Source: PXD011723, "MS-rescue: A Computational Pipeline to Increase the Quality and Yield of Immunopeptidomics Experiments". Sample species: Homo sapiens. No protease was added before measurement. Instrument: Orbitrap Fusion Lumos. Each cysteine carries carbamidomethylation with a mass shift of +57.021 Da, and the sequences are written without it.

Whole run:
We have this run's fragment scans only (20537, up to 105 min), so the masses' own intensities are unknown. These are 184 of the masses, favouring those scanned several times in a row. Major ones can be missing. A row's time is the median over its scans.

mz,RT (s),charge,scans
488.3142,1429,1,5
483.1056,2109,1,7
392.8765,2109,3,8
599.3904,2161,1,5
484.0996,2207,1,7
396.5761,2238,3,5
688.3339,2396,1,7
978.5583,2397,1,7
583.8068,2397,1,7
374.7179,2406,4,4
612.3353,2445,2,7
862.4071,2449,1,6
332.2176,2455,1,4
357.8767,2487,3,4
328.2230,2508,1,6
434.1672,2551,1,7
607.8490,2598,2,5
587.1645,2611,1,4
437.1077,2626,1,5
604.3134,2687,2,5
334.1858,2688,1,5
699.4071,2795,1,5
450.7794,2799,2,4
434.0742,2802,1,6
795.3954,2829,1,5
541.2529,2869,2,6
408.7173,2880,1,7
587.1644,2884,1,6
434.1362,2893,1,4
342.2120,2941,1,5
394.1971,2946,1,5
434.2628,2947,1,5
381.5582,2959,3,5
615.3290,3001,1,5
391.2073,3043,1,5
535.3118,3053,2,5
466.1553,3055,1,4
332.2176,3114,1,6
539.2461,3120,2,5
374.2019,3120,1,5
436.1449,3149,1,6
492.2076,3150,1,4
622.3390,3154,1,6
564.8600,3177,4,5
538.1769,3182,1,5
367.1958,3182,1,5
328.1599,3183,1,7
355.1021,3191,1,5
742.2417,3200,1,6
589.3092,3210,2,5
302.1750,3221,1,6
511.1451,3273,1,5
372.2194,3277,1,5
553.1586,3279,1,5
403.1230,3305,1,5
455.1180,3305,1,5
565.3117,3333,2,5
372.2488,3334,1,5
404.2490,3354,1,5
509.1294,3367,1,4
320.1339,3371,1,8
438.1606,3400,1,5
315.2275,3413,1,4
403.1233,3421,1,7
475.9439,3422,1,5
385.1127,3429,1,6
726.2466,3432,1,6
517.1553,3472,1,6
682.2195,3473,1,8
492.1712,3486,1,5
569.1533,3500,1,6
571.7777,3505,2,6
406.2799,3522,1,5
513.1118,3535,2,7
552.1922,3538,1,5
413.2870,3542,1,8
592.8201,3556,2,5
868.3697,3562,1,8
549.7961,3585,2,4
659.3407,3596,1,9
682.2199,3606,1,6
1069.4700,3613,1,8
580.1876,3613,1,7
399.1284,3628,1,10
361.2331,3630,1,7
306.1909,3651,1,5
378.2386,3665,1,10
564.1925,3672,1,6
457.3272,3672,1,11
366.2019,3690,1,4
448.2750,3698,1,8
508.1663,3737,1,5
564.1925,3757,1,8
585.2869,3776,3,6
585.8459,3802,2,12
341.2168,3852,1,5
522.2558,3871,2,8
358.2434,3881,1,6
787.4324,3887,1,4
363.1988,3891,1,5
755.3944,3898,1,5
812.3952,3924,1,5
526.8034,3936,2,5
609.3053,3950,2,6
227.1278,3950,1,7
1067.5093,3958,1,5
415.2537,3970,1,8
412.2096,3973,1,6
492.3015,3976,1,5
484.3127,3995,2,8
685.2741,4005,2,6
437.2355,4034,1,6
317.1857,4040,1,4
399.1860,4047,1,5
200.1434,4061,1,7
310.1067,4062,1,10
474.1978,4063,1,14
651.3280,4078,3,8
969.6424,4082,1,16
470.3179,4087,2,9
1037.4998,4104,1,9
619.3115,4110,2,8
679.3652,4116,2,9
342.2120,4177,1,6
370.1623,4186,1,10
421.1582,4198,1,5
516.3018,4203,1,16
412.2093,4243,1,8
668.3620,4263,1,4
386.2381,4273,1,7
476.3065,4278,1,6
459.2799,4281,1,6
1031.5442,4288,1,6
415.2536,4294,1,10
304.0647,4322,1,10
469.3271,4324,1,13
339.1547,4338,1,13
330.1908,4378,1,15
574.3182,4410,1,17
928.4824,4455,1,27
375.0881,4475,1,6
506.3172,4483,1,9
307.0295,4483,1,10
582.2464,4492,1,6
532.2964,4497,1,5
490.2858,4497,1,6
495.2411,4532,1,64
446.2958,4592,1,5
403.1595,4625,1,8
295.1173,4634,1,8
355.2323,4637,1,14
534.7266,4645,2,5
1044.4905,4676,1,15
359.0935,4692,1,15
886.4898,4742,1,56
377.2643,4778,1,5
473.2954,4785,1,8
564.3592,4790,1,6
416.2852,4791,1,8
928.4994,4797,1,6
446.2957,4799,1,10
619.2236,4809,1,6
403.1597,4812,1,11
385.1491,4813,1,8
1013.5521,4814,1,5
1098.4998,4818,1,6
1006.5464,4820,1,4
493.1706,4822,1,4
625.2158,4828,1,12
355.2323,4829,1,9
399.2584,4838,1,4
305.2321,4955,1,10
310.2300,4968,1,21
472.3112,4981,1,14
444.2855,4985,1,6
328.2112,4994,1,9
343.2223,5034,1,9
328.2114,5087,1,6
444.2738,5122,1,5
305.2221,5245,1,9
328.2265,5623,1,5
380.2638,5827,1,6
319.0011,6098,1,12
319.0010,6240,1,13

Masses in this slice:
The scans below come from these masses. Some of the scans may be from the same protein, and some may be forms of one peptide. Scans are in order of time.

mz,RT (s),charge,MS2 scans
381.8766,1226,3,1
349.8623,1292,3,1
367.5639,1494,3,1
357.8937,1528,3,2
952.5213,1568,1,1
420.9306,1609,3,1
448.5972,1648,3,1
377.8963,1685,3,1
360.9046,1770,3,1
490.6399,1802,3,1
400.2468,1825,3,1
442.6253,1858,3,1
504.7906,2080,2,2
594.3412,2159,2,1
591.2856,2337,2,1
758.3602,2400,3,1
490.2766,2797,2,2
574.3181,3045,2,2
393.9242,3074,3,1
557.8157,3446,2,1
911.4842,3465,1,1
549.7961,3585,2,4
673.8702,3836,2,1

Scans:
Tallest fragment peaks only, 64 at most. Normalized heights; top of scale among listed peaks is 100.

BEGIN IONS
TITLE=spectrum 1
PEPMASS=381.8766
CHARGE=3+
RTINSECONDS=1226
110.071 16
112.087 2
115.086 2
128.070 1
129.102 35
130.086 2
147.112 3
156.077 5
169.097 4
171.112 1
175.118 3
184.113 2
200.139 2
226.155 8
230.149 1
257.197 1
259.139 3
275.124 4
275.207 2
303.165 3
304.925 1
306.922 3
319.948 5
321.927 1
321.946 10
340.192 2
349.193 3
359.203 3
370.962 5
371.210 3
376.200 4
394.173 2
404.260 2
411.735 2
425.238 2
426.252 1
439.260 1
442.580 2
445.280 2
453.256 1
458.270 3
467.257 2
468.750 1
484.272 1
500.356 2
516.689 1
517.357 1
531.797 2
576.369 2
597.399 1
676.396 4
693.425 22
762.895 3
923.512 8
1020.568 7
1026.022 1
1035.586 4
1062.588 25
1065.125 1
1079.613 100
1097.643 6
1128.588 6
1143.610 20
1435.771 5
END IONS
Assignment: unidentified

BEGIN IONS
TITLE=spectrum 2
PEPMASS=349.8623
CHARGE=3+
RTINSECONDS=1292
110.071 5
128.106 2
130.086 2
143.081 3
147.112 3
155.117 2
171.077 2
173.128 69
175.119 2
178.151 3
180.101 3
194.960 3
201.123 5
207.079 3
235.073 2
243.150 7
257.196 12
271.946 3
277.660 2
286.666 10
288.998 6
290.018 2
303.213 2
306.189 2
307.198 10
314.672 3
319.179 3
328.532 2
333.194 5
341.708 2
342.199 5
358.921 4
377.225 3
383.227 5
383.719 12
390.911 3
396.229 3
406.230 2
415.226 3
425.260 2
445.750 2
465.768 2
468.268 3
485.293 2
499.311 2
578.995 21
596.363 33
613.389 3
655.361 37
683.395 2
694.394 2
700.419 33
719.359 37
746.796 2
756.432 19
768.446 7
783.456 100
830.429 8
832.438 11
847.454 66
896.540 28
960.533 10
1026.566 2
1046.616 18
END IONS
Assignment: SLM(ox)SPGRRK
Confidence in the match: 99%
Ion assignments: 130.09 [y_1-NH3]; 147.11 [y_1]; 173.13 [a_2]; 201.12 [b_2]; 303.21 [y_2]; 307.20 [y_5 2+]; 341.71 [y_6-H2O 2+]; 342.20 [y_6-NH3 2+]; 415.23 [y_7-H2O 2+]; 499.31 [y_4-NH3]; 596.36 [y_5-NH3]; 613.39 [y_5]; 683.40 [y_6-NH3]; 700.42 [y_6]; 783.46 [y_7-CH4SO]; 830.43 [y_7-NH3]; 847.45 [y_7]; 896.54 [y_8-CH4SO]; 960.53 [y_8]

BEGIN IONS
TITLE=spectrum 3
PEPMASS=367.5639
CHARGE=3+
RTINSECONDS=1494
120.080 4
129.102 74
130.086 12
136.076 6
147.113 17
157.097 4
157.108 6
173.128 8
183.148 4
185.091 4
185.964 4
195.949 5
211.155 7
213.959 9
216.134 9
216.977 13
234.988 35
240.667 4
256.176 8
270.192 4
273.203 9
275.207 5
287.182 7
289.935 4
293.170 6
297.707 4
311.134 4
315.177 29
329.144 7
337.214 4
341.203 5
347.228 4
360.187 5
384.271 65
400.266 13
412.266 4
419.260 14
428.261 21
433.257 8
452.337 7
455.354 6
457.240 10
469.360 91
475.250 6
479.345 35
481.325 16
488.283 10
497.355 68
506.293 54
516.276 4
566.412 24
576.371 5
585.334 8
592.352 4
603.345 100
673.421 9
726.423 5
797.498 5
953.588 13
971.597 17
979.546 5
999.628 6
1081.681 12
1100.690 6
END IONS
Assignment: RSALPTKTVK
Confidence in the match: 90%
Ion assignments: 129.10 [y_1-H2O]; 130.09 [y_1-NH3]; 147.11 [y_1]; 287.18 [a_3]; 315.18 [b_3]; 337.21 [y_6 2+]; 347.23 [y_3]; 400.27 [a_4]; 428.26 [b_4]; 576.37 [y_5]; 673.42 [y_6]
Likely interfering peptide: RVKLPSGSKK, charge 3, m/z 367.24; its peaks: 256.18 [b_2]; 275.21 [y_2]; 384.27 [b_3]; 419.26 [y_4]; 497.36 [b_4]; 506.29 [y_5]; 603.35 [y_6]; 953.59 [b_9]

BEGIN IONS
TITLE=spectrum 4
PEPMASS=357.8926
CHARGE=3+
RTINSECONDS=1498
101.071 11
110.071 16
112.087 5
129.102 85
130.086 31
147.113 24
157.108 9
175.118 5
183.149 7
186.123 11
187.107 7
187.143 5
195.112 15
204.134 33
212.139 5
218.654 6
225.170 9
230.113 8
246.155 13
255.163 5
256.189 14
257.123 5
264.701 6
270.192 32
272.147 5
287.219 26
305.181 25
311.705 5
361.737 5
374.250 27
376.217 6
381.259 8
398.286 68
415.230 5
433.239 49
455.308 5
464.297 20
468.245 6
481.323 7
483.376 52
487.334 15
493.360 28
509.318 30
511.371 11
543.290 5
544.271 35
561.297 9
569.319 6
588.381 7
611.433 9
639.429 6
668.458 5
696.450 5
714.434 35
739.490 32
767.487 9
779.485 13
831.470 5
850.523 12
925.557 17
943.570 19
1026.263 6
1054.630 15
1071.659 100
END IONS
Assignment: RIKIQGATGK
Confidence in the match: 99%
Ion assignments: 101.07 [imm Q]; 112.09 [imm R-NH3]; 129.10 [y_1-H2O]; 130.09 [y_1-NH3]; 147.11 [y_1]; 186.12 [y_2-H2O]; 187.11 [y_2-NH3]; 204.13 [y_2]; 230.11 [internal-GAT]; 256.19 [b_4 2+]; 257.12 [internal-QGA]; 270.19 [b_2]; 272.15 [y_6-H2O 2+]; 305.18 [y_3]; 311.71 [b_5-NH3 2+]; 376.22 [y_4]; 381.26 [b_3-NH3]; 398.29 [b_3]; 415.23 [y_5-H2O]; 433.24 [y_5]; 483.38 [a_4]; 493.36 [b_4-H2O]; 511.37 [b_4]; 543.29 [y_6-H2O]; 544.27 [y_6-NH3]; 561.30 [y_6]; 611.43 [a_5]; 639.43 [b_5]; 668.46 [a_6]; 696.45 [b_6]; 739.49 [a_7]; 767.49 [b_7]; 850.52 [b_8-H2O]; 925.56 [b_9]; 1071.66 [p]
Likely interfering peptide: KLDQTIARK, charge 3, m/z 358.22; its peaks: 374.25 [y_3]; 487.33 [y_4]; 588.38 [y_5]; 831.47 [y_7]

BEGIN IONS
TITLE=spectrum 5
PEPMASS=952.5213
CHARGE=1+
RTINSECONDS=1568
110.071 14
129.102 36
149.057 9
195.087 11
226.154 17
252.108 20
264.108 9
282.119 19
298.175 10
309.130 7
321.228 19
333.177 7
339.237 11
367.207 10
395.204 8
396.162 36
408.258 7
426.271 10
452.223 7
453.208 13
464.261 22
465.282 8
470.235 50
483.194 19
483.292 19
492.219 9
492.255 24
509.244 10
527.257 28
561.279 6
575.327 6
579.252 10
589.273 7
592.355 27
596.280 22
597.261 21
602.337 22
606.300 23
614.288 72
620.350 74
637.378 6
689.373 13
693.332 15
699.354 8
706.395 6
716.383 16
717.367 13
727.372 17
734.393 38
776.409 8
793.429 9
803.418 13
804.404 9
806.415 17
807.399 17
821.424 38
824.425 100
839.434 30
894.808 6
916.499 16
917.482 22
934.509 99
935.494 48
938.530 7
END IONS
Assignment: KPISGHNSL
Confidence in the match: 99%
Ion assignments: 110.07 [imm H]; 195.09 [internal-GH]; 226.15 [b_2]; 252.11 [internal-HN]; 264.11 [internal-SGH-H2O]; 282.12 [internal-SGH]; 298.18 [internal-PIS]; 309.13 [internal-GHN]; 333.18 [y_3]; 339.24 [b_3]; 395.20 [internal-ISGH]; 396.16 [internal-SGHN]; 408.26 [b_4-H2O]; 426.27 [b_4]; 452.22 [y_4-H2O]; 453.21 [y_4-NH3]; 465.28 [b_5-H2O]; 470.24 [y_4]; 483.29 [b_5]; 492.26 [internal-PISGH]; 509.24 [y_5-H2O]; 527.26 [y_5]; 592.36 [a_6]; 596.28 [y_6-H2O]; 597.26 [y_6-NH3]; 602.34 [b_6-H2O]; 606.30 [internal-PISGHN]; 614.29 [y_6]; 620.35 [b_6]; 706.40 [a_7]; 716.38 [b_7-H2O]; 717.37 [b_7-NH3]; 727.37 [y_7]; 734.39 [b_7]; 793.43 [a_8]; 803.42 [b_8-H2O]; 804.40 [b_8-NH3]; 806.42 [y_8-H2O]; 807.40 [y_8-NH3]; 821.42 [b_8]; 824.43 [y_8]; 934.51 [p-H2O]; 935.49 [p-NH3]

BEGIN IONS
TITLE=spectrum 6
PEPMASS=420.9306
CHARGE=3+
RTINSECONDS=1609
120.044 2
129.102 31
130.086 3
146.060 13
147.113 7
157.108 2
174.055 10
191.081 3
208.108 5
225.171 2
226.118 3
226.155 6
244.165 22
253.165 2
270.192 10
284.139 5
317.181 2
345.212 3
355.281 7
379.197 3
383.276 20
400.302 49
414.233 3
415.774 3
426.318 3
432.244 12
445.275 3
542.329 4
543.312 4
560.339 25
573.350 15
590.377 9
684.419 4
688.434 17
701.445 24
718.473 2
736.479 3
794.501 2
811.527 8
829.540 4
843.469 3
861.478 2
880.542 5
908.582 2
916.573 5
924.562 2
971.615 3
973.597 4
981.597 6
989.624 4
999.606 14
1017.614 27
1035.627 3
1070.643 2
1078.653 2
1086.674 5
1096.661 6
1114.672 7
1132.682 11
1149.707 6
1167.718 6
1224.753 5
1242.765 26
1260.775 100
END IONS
Assignment: none found

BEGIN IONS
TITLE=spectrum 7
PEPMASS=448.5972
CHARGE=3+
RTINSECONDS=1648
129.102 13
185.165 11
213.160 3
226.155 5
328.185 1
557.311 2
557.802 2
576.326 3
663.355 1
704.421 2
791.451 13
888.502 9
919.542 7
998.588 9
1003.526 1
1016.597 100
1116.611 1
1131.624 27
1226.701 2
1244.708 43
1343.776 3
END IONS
Assignment: VLDPKSKWRSK
Confidence in the match: 99%
Ion assignments: 129.10 [y_1-H2O]; 185.17 [a_2]; 213.16 [b_2]; 226.16 [internal-PK]; 328.19 [b_3]; 557.31 [y_9-H2O 2+]; 557.80 [y_9-NH3 2+]; 576.33 [y_4]; 704.42 [y_5]; 791.45 [y_6]; 919.54 [y_7]; 998.59 [y_8-H2O]; 1016.60 [y_8]; 1131.62 [y_9]; 1226.70 [y_10-H2O]; 1244.71 [y_10]; 1343.78 [p]

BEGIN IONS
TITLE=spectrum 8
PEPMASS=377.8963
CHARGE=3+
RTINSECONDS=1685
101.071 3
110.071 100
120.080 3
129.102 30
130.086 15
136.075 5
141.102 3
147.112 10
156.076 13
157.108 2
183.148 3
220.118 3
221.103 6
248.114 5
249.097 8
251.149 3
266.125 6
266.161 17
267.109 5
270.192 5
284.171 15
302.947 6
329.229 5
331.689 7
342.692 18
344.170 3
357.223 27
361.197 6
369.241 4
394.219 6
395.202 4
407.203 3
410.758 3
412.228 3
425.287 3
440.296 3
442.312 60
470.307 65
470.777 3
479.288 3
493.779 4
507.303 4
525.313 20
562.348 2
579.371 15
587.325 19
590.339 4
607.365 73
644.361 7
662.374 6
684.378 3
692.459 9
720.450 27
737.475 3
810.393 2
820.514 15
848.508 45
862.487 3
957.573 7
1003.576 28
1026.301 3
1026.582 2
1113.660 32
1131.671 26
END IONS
Assignment: RLSIHLQHK
Confidence in the match: 99%
Ion assignments: 101.07 [imm Q]; 110.07 [imm H]; 129.10 [y_1-H2O]; 130.09 [y_1-NH3]; 147.11 [y_1]; 251.15 [internal-IH]; 266.13 [internal-QH]; 266.16 [y_2-H2O]; 270.19 [b_2]; 284.17 [y_2]; 329.23 [a_3]; 331.69 [y_5 2+]; 357.22 [b_3]; 394.22 [y_3-H2O]; 395.20 [y_3-NH3]; 412.23 [y_3]; 442.31 [a_4]; 470.31 [b_4]; 479.29 [y_8-H2O 2+]; 507.30 [y_4-H2O]; 525.31 [y_4]; 579.37 [a_5]; 590.34 [b_5-NH3]; 607.37 [b_5]; 662.37 [y_5]; 692.46 [a_6]; 720.45 [b_6]; 820.51 [a_7]; 848.51 [b_7]; 862.49 [y_7]; 1131.67 [p]

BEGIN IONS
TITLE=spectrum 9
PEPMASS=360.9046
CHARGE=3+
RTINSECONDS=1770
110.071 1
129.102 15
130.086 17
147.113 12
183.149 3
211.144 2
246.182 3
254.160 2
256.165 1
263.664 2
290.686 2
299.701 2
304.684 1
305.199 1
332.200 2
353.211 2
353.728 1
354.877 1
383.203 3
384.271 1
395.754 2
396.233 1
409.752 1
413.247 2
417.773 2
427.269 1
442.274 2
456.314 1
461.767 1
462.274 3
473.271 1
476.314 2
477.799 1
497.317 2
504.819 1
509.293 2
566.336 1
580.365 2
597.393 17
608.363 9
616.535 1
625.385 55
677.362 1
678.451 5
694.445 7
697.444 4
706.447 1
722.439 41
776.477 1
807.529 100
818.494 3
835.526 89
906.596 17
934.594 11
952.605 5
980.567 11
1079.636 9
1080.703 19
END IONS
Assignment: RVRGGVPLVK
Confidence in the match: 99%
Ion assignments: 129.10 [y_1-H2O]; 130.09 [y_1-NH3]; 147.11 [y_1]; 183.15 [internal-PL-CO]; 211.14 [internal-PL]; 246.18 [y_2]; 263.66 [b_5 2+]; 304.68 [b_6-NH3 2+]; 353.21 [b_7-NH3 2+]; 409.75 [b_8-NH3 2+]; 456.31 [y_4]; 509.29 [b_5-NH3]; 597.39 [a_6]; 608.36 [b_6-NH3]; 625.39 [b_6]; 694.45 [a_7]; 722.44 [b_7]; 807.53 [a_8]; 818.49 [b_8-NH3]; 835.53 [b_8]; 906.60 [a_9]; 934.59 [b_9]; 1080.70 [p]

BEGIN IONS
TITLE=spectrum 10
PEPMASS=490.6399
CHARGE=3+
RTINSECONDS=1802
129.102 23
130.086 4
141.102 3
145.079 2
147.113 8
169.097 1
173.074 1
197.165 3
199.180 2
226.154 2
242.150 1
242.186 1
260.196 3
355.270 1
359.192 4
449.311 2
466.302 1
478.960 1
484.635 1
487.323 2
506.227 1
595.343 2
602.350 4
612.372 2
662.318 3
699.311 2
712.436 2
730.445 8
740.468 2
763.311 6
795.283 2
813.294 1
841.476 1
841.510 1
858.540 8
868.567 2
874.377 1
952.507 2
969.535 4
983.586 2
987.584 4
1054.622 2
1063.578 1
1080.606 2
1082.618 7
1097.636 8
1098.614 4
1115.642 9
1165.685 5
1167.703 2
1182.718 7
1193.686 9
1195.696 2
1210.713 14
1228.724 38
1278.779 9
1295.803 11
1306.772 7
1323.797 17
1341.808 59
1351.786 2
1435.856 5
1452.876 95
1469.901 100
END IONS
Assignment: KLIQEKKDNLLK
Confidence in the match: 99%
Ion assignments: 129.10 [y_1-H2O]; 130.09 [y_1-NH3]; 147.11 [y_1]; 242.15 [internal-IQ]; 242.19 [b_2]; 260.20 [y_2]; 355.27 [b_3]; 466.30 [b_4-NH3]; 484.64 [p-H2O 3+]; 487.32 [y_4]; 595.34 [b_5-NH3]; 602.35 [y_5]; 612.37 [b_5]; 712.44 [y_6-H2O]; 730.45 [y_6]; 740.47 [b_6]; 841.51 [y_7-NH3]; 858.54 [y_7]; 868.57 [b_7]; 983.59 [b_8]; 987.58 [y_8]; 1080.61 [b_9-NH3]; 1097.64 [b_9]; 1098.61 [y_9-NH3]; 1115.64 [y_9]; 1182.72 [a_10]; 1193.69 [b_10-NH3]; 1210.71 [b_10]; 1228.72 [y_10]; 1295.80 [a_11]; 1306.77 [b_11-NH3]; 1323.80 [b_11]; 1341.81 [y_11]; 1469.90 [p]

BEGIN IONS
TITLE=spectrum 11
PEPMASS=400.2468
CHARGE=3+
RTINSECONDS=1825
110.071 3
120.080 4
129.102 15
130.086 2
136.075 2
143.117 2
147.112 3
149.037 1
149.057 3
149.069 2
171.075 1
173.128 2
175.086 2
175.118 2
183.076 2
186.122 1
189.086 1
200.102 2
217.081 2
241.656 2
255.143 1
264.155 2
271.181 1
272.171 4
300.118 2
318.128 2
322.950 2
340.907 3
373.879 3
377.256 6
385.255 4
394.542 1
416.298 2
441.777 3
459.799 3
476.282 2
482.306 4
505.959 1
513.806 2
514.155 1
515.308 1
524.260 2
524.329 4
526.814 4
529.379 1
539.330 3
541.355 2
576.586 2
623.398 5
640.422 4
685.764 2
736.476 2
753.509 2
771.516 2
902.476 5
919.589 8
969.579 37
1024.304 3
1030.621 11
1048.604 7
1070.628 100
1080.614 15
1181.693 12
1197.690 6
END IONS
Assignment: KTSEIVLRPR
Confidence in the match: 99%
Ion assignments: 171.08 [internal-TS-H2O]; 175.12 [y_1]; 189.09 [internal-TS]; 217.08 [internal-SE]; 255.14 [y_2-NH3]; 271.18 [y_4 2+]; 272.17 [y_2]; 300.12 [internal-TSE-H2O]; 318.13 [internal-TSE]; 377.26 [y_6 2+]; 441.78 [y_7 2+]; 524.33 [y_4-NH3]; 526.81 [y_9-H2O 2+]; 541.36 [y_4]; 623.40 [y_5-NH3]; 640.42 [y_5]; 736.48 [y_6-NH3]; 753.51 [y_6]; 969.58 [y_8]; 1070.63 [y_9]

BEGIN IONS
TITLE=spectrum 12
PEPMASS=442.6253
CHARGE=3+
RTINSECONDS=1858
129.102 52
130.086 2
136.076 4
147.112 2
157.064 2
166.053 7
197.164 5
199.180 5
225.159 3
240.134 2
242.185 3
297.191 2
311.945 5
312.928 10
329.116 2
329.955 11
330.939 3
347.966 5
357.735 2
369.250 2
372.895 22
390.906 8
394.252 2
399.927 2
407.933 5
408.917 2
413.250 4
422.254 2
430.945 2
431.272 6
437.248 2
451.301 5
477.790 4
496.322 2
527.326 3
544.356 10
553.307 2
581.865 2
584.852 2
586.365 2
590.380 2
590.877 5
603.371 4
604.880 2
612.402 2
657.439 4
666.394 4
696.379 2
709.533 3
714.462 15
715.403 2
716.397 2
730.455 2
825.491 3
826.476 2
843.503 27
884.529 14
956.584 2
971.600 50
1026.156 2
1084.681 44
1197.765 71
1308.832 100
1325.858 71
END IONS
Assignment: LKIKEGLLRQK
Confidence in the match: 99%
Ion assignments: 129.10 [y_1-H2O]; 130.09 [y_1-NH3]; 147.11 [y_1]; 225.16 [b_2-NH3]; 242.19 [b_2]; 357.74 [y_6 2+]; 413.25 [y_7-H2O 2+]; 422.25 [y_7 2+]; 431.27 [y_3]; 477.79 [y_8-NH3 2+]; 527.33 [y_4-NH3]; 544.36 [y_4]; 581.87 [b_10-NH3 2+]; 590.38 [b_10 2+]; 612.40 [b_5]; 657.44 [y_5]; 714.46 [y_6]; 825.49 [y_7-H2O]; 826.48 [y_7-NH3]; 843.50 [y_7]; 971.60 [y_8]; 1084.68 [y_9]; 1325.86 [p]

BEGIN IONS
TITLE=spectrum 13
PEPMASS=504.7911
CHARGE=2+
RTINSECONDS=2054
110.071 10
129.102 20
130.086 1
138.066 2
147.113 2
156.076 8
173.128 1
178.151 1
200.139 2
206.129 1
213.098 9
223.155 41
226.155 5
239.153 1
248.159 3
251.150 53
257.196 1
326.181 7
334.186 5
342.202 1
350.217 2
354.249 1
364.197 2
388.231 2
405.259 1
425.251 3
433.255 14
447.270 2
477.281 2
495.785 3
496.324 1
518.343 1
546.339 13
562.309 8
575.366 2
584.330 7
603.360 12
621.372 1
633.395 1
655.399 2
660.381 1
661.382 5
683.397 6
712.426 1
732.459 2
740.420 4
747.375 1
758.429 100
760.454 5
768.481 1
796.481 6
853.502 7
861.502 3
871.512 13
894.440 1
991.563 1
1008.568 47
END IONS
Assignment: HLPVHVIGH
Confidence in the match: 99%
Ion assignments: 110.07 [imm H]; 138.07 [y_1-H2O]; 156.08 [y_1]; 213.10 [y_2]; 223.16 [a_2]; 251.15 [b_2]; 326.18 [y_3]; 334.19 [internal-PVH]; 342.20 [b_6 2+]; 350.22 [internal-HVI]; 425.25 [y_4]; 433.26 [internal-PVHV]; 447.27 [b_4]; 495.79 [p-H2O 2+]; 546.34 [internal-PVHVI]; 562.31 [y_5]; 584.33 [b_5]; 603.36 [internal-PVHVIG]; 655.40 [a_6]; 661.38 [y_6]; 683.40 [b_6]; 758.43 [y_7]; 768.48 [a_7]; 796.48 [b_7]; 853.50 [b_8]; 871.51 [y_8]; 1008.57 [p]

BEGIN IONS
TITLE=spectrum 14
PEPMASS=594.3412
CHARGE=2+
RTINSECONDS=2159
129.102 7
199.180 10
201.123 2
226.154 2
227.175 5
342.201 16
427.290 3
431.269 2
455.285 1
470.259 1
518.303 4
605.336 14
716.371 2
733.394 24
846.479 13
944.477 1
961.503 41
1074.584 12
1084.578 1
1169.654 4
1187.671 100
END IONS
Assignment: LLDIQSSGRAK
Confidence in the match: 99%
Ion assignments: 129.10 [y_1-H2O]; 199.18 [a_2]; 201.12 [y_2-NH3]; 227.18 [b_2]; 342.20 [b_3]; 427.29 [a_4]; 431.27 [y_4]; 455.29 [b_4]; 470.26 [internal-LDIQ]; 518.30 [y_5]; 605.34 [y_6]; 716.37 [y_7-NH3]; 733.39 [y_7]; 846.48 [y_8]; 944.48 [y_9-NH3]; 961.50 [y_9]; 1074.58 [y_10]; 1187.67 [p]

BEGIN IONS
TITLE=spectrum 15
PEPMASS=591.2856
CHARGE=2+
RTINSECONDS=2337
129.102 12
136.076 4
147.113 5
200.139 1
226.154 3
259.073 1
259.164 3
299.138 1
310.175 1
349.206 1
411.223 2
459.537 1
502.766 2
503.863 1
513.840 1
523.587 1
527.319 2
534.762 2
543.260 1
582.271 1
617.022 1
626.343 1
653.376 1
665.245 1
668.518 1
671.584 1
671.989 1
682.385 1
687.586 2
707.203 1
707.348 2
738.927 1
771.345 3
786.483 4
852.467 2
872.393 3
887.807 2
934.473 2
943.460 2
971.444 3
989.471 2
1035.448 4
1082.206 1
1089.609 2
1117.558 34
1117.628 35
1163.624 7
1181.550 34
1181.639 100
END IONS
Assignment: (pyro)-QM(ox)AGLRDTYK
Confidence in the match: 90%
Ion assignments: 129.10 [y_1-H2O]; 136.08 [imm Y]; 147.11 [y_1]; 259.07 [b_2]; 310.18 [y_2]; 411.22 [y_3]; 707.35 [b_7-CH4SO]; 771.35 [b_7]; 872.39 [b_8]; 1035.45 [b_9]

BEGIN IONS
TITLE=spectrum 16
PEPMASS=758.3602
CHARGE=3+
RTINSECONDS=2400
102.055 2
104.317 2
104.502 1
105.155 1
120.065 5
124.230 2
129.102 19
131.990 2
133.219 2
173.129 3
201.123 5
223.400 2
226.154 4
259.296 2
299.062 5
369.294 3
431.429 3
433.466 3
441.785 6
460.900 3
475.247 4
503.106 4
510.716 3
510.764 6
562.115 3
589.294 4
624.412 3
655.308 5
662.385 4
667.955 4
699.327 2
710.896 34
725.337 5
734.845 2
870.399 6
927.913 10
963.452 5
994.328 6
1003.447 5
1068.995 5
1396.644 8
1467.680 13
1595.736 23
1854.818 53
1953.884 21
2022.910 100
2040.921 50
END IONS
Assignment: RKGGSYTQAASSDSAQGSDVSLT
Confidence in the match: 99%
Ion assignments: 102.06 [y_1-H2O]; 120.07 [y_1]; 173.13 [internal-SL-CO]; 201.12 [internal-SL]; 475.25 [b_9 2+]; 510.76 [b_10 2+]; 655.31 [b_13 2+]; 725.34 [b_15-H2O 2+]; 870.40 [b_18 2+]; 927.91 [b_19 2+]; 1069.00 [b_22-NH3 2+]; 1396.64 [b_14]; 1467.68 [b_15]; 1595.74 [b_16]; 1854.82 [b_19]; 1953.88 [b_20]; 2022.91 [b_21-H2O]; 2040.92 [b_21]

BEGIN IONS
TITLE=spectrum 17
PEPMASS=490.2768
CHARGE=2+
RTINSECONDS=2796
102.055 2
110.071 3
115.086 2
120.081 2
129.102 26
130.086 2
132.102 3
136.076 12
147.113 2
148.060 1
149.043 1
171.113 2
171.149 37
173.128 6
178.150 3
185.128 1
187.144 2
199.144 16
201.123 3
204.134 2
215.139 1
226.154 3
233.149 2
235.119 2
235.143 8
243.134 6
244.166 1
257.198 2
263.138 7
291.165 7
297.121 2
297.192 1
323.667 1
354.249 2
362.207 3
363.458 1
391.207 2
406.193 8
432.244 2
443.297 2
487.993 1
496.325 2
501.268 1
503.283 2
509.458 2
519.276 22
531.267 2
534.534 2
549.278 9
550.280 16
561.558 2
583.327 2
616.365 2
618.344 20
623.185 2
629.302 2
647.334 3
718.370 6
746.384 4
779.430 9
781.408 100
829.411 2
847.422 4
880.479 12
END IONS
Assignment: VVYVIDSGK
Confidence in the match: 99%
Ion assignments: 129.10 [y_1-H2O]; 130.09 [y_1-NH3]; 136.08 [imm Y]; 147.11 [y_1]; 171.15 [a_2]; 199.14 [b_2]; 204.13 [y_2]; 235.14 [internal-VY-CO]; 263.14 [internal-VY]; 291.17 [y_3]; 362.21 [b_3]; 391.21 [y_7 2+]; 406.19 [y_4]; 501.27 [y_5-H2O]; 519.28 [y_5]; 618.34 [y_6]; 781.41 [y_7]; 880.48 [y_8]

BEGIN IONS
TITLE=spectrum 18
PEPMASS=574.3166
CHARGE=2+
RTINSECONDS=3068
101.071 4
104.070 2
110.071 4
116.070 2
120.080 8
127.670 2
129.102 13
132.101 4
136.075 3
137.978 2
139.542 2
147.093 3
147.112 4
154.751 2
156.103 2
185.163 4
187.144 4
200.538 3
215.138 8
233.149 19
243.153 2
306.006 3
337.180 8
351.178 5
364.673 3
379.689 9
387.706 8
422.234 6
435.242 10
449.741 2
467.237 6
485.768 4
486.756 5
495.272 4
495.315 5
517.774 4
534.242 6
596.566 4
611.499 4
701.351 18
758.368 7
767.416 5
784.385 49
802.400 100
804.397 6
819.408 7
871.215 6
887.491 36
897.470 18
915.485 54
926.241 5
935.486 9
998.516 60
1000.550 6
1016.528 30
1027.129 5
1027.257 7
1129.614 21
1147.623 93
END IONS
Assignment: FYRPHTITL
Confidence in the match: 95%
Ion assignments: 110.07 [imm H]; 120.08 [imm F]; 132.10 [y_1]; 136.08 [imm Y]; 215.14 [y_2-H2O]; 233.15 [y_2]; 351.18 [b_5 2+]; 467.24 [b_3]; 701.35 [b_5]; 784.39 [b_6-H2O]; 802.40 [b_6]; 887.49 [a_7]; 897.47 [b_7-H2O]; 915.49 [b_7]; 998.52 [b_8-H2O]; 1000.55 [y_8]; 1016.53 [b_8]; 1147.62 [p]

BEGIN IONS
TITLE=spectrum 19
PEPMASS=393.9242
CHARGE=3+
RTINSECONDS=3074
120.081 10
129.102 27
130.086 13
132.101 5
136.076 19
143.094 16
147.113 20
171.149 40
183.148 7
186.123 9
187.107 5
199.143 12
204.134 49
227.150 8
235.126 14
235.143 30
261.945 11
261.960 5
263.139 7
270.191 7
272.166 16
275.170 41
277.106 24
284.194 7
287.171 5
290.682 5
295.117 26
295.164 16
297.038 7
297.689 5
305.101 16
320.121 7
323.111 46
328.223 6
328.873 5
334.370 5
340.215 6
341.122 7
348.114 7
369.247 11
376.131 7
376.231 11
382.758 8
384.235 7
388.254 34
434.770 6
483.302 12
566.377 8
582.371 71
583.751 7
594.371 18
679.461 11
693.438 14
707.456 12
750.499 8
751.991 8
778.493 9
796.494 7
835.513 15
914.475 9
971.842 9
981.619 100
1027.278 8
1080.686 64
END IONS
Assignment: VVLRNPLIAGK
Confidence in the match: 99%
Ion assignments: 129.10 [y_1-H2O]; 130.09 [y_1-NH3]; 147.11 [y_1]; 171.15 [a_2]; 186.12 [y_2-H2O]; 187.11 [y_2-NH3]; 199.14 [b_2]; 204.13 [y_2]; 270.19 [internal-LR]; 275.17 [y_3]; 340.22 [b_6 2+]; 384.24 [internal-LRN]; 388.25 [y_4]; 434.77 [y_8 2+]; 483.30 [internal-VLRN]; 582.37 [b_5]; 981.62 [y_9]; 1080.69 [y_10]

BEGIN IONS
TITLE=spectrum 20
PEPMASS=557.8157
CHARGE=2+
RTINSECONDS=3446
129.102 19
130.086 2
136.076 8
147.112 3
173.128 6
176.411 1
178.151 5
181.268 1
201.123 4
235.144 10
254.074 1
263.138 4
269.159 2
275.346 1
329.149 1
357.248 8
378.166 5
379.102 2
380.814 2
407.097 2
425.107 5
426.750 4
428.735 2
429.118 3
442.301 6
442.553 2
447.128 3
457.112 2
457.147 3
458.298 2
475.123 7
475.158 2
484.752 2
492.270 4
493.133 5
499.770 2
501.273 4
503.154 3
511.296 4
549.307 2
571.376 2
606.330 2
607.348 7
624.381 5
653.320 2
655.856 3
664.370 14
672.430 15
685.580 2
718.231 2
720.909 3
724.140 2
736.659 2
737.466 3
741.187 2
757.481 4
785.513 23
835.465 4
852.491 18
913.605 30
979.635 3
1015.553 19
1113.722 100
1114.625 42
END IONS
Assignment: VYDLLKNHL
Confidence in the match: 99%
Ion assignments: 136.08 [imm Y]; 235.14 [a_2]; 263.14 [b_2]; 269.16 [y_2]; 378.17 [b_3]; 426.75 [y_7 2+]; 492.27 [b_8 2+]; 499.77 [y_8-NH3 2+]; 511.30 [y_4]; 549.31 [p-NH3 2+]; 607.35 [y_5-NH3]; 624.38 [y_5]; 737.47 [y_6]; 835.47 [y_7-NH3]; 852.49 [y_7]; 1015.55 [y_8]; 1114.63 [p]

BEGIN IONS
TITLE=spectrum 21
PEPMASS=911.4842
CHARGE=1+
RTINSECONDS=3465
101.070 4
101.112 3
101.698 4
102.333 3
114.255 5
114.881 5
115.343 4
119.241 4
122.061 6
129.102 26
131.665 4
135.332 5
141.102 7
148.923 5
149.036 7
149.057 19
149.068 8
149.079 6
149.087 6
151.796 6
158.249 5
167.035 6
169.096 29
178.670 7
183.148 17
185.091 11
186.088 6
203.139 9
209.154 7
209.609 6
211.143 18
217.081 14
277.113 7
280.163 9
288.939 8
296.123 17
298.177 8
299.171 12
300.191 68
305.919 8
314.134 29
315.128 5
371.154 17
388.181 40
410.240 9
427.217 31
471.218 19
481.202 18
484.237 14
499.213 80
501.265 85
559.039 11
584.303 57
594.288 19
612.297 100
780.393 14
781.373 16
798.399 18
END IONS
Assignment: LPSEGQPAL
Confidence in the match: 99%
Ion assignments: 101.07 [imm Q]; 183.15 [a_2]; 203.14 [y_2]; 211.14 [b_2]; 296.12 [internal-PSE-H2O]; 298.18 [b_3]; 300.19 [y_3]; 314.13 [internal-PSE]; 315.13 [internal-EGQ]; 371.15 [internal-PSEG]; 410.24 [y_4-H2O]; 427.22 [b_4]; 484.24 [b_5]; 499.21 [internal-PSEGQ]; 584.30 [a_6]; 594.29 [b_6-H2O]; 612.30 [b_6]; 780.39 [b_8]; 781.37 [y_8-NH3]; 798.40 [y_8]

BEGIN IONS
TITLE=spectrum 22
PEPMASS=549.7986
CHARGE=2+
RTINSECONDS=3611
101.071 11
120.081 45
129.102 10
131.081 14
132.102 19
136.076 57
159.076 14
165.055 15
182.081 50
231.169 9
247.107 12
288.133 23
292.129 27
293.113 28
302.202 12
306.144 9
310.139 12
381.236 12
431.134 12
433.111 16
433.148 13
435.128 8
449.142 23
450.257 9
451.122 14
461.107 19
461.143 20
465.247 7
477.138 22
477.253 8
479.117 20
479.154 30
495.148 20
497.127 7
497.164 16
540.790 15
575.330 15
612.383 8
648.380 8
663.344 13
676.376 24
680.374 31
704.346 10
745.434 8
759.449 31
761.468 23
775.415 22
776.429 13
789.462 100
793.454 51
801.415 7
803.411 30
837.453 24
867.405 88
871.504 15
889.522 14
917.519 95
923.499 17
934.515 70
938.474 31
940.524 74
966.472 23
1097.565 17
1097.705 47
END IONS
Assignment: GTFIRTIQY
Confidence in the match: 99%
Ion assignments: 101.07 [imm Q]; 120.08 [imm F]; 131.08 [a_2]; 136.08 [imm Y]; 159.08 [b_2]; 182.08 [y_1]; 288.13 [b_3-H2O]; 292.13 [y_2-H2O]; 293.11 [y_2-NH3]; 306.14 [b_3]; 310.14 [y_2]; 450.26 [b_8-H2O 2+]; 540.79 [p-H2O 2+]; 575.33 [b_5]; 648.38 [a_6]; 663.34 [y_5-NH3]; 676.38 [b_6]; 680.37 [y_5]; 761.47 [a_7]; 776.43 [y_6-NH3]; 789.46 [b_7]; 793.45 [y_6]; 889.52 [a_8]; 917.52 [b_8]; 923.50 [y_7-NH3]; 940.52 [y_7]

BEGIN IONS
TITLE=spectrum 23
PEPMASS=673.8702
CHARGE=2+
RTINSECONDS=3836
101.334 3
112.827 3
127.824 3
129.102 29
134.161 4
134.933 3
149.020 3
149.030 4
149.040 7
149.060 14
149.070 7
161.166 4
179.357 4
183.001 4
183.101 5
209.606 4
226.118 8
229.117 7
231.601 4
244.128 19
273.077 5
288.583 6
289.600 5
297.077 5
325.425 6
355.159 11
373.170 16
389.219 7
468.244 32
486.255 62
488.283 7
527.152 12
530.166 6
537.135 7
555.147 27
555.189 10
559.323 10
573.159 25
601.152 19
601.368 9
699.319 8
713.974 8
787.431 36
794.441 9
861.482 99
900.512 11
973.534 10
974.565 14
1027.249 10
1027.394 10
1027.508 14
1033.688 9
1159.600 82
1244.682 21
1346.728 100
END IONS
Assignment: no reliable match

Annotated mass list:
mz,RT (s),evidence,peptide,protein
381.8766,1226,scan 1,unknown,-
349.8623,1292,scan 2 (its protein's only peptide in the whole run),SLM(ox)SPGRRK,NPAT (rests on one peptide)
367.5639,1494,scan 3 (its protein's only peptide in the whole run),RSALPTKTVK,ZNHIT3 (rests on one peptide)
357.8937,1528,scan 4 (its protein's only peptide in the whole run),RIKIQGATGK,RALGAPB (rests on one peptide)
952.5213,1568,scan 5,KPISGHNSL,TRBV12-3
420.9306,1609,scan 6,unknown,-
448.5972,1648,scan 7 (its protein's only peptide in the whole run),VLDPKSKWRSK,CHID1 (rests on one peptide)
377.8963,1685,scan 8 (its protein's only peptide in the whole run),RLSIHLQHK,NCAPG2 (rests on one peptide)
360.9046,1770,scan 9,RVRGGVPLVK,EIF3CL (or a close relative)
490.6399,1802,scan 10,KLIQEKKDNLLK,SPC25
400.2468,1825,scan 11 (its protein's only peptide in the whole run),KTSEIVLRPR,DDB2 (rests on one peptide)
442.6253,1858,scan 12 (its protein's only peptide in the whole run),LKIKEGLLRQK,CEP85L (rests on one peptide)
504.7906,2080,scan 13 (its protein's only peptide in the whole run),HLPVHVIGH,RTTN (rests on one peptide)
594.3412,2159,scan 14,LLDIQSSGRAK,EIF3CL (or a close relative)
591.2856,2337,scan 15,(pyro)-QM(ox)AGLRDTYK,SPC25
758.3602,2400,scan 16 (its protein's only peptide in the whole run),RKGGSYTQAASSDSAQGSDVSLT,HLA-A (rests on one peptide)
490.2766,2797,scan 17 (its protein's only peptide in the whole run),VVYVIDSGK,DHX57 (rests on one peptide)
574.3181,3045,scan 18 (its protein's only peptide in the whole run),FYRPHTITL,PTDSS1 (rests on one peptide)
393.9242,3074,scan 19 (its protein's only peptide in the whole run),VVLRNPLIAGK,SNRPD2 (rests on one peptide)
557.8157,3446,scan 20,VYDLLKNHL,MPHOSPH8
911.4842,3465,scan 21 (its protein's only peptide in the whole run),LPSEGQPAL,SEC16A (rests on one peptide)
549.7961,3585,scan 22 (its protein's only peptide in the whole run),GTFIRTIQY,VPS13B (rests on one peptide)
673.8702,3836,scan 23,unknown,-

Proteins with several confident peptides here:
- Scans 9 and 14: 2 peptides of Eukaryotic translation initiation factor 3 subunit C-like protein (EIF3CL, B5ME19). These scans cover residues 304-313 and 634-644 of its 914 residues. Each could also come from a close relative.
- Scans 10 and 15: 2 peptides of Kinetochore protein Spc25 (SPC25, Q9HBM1). These scans cover residues 28-37 and 73-84 of its 224 residues.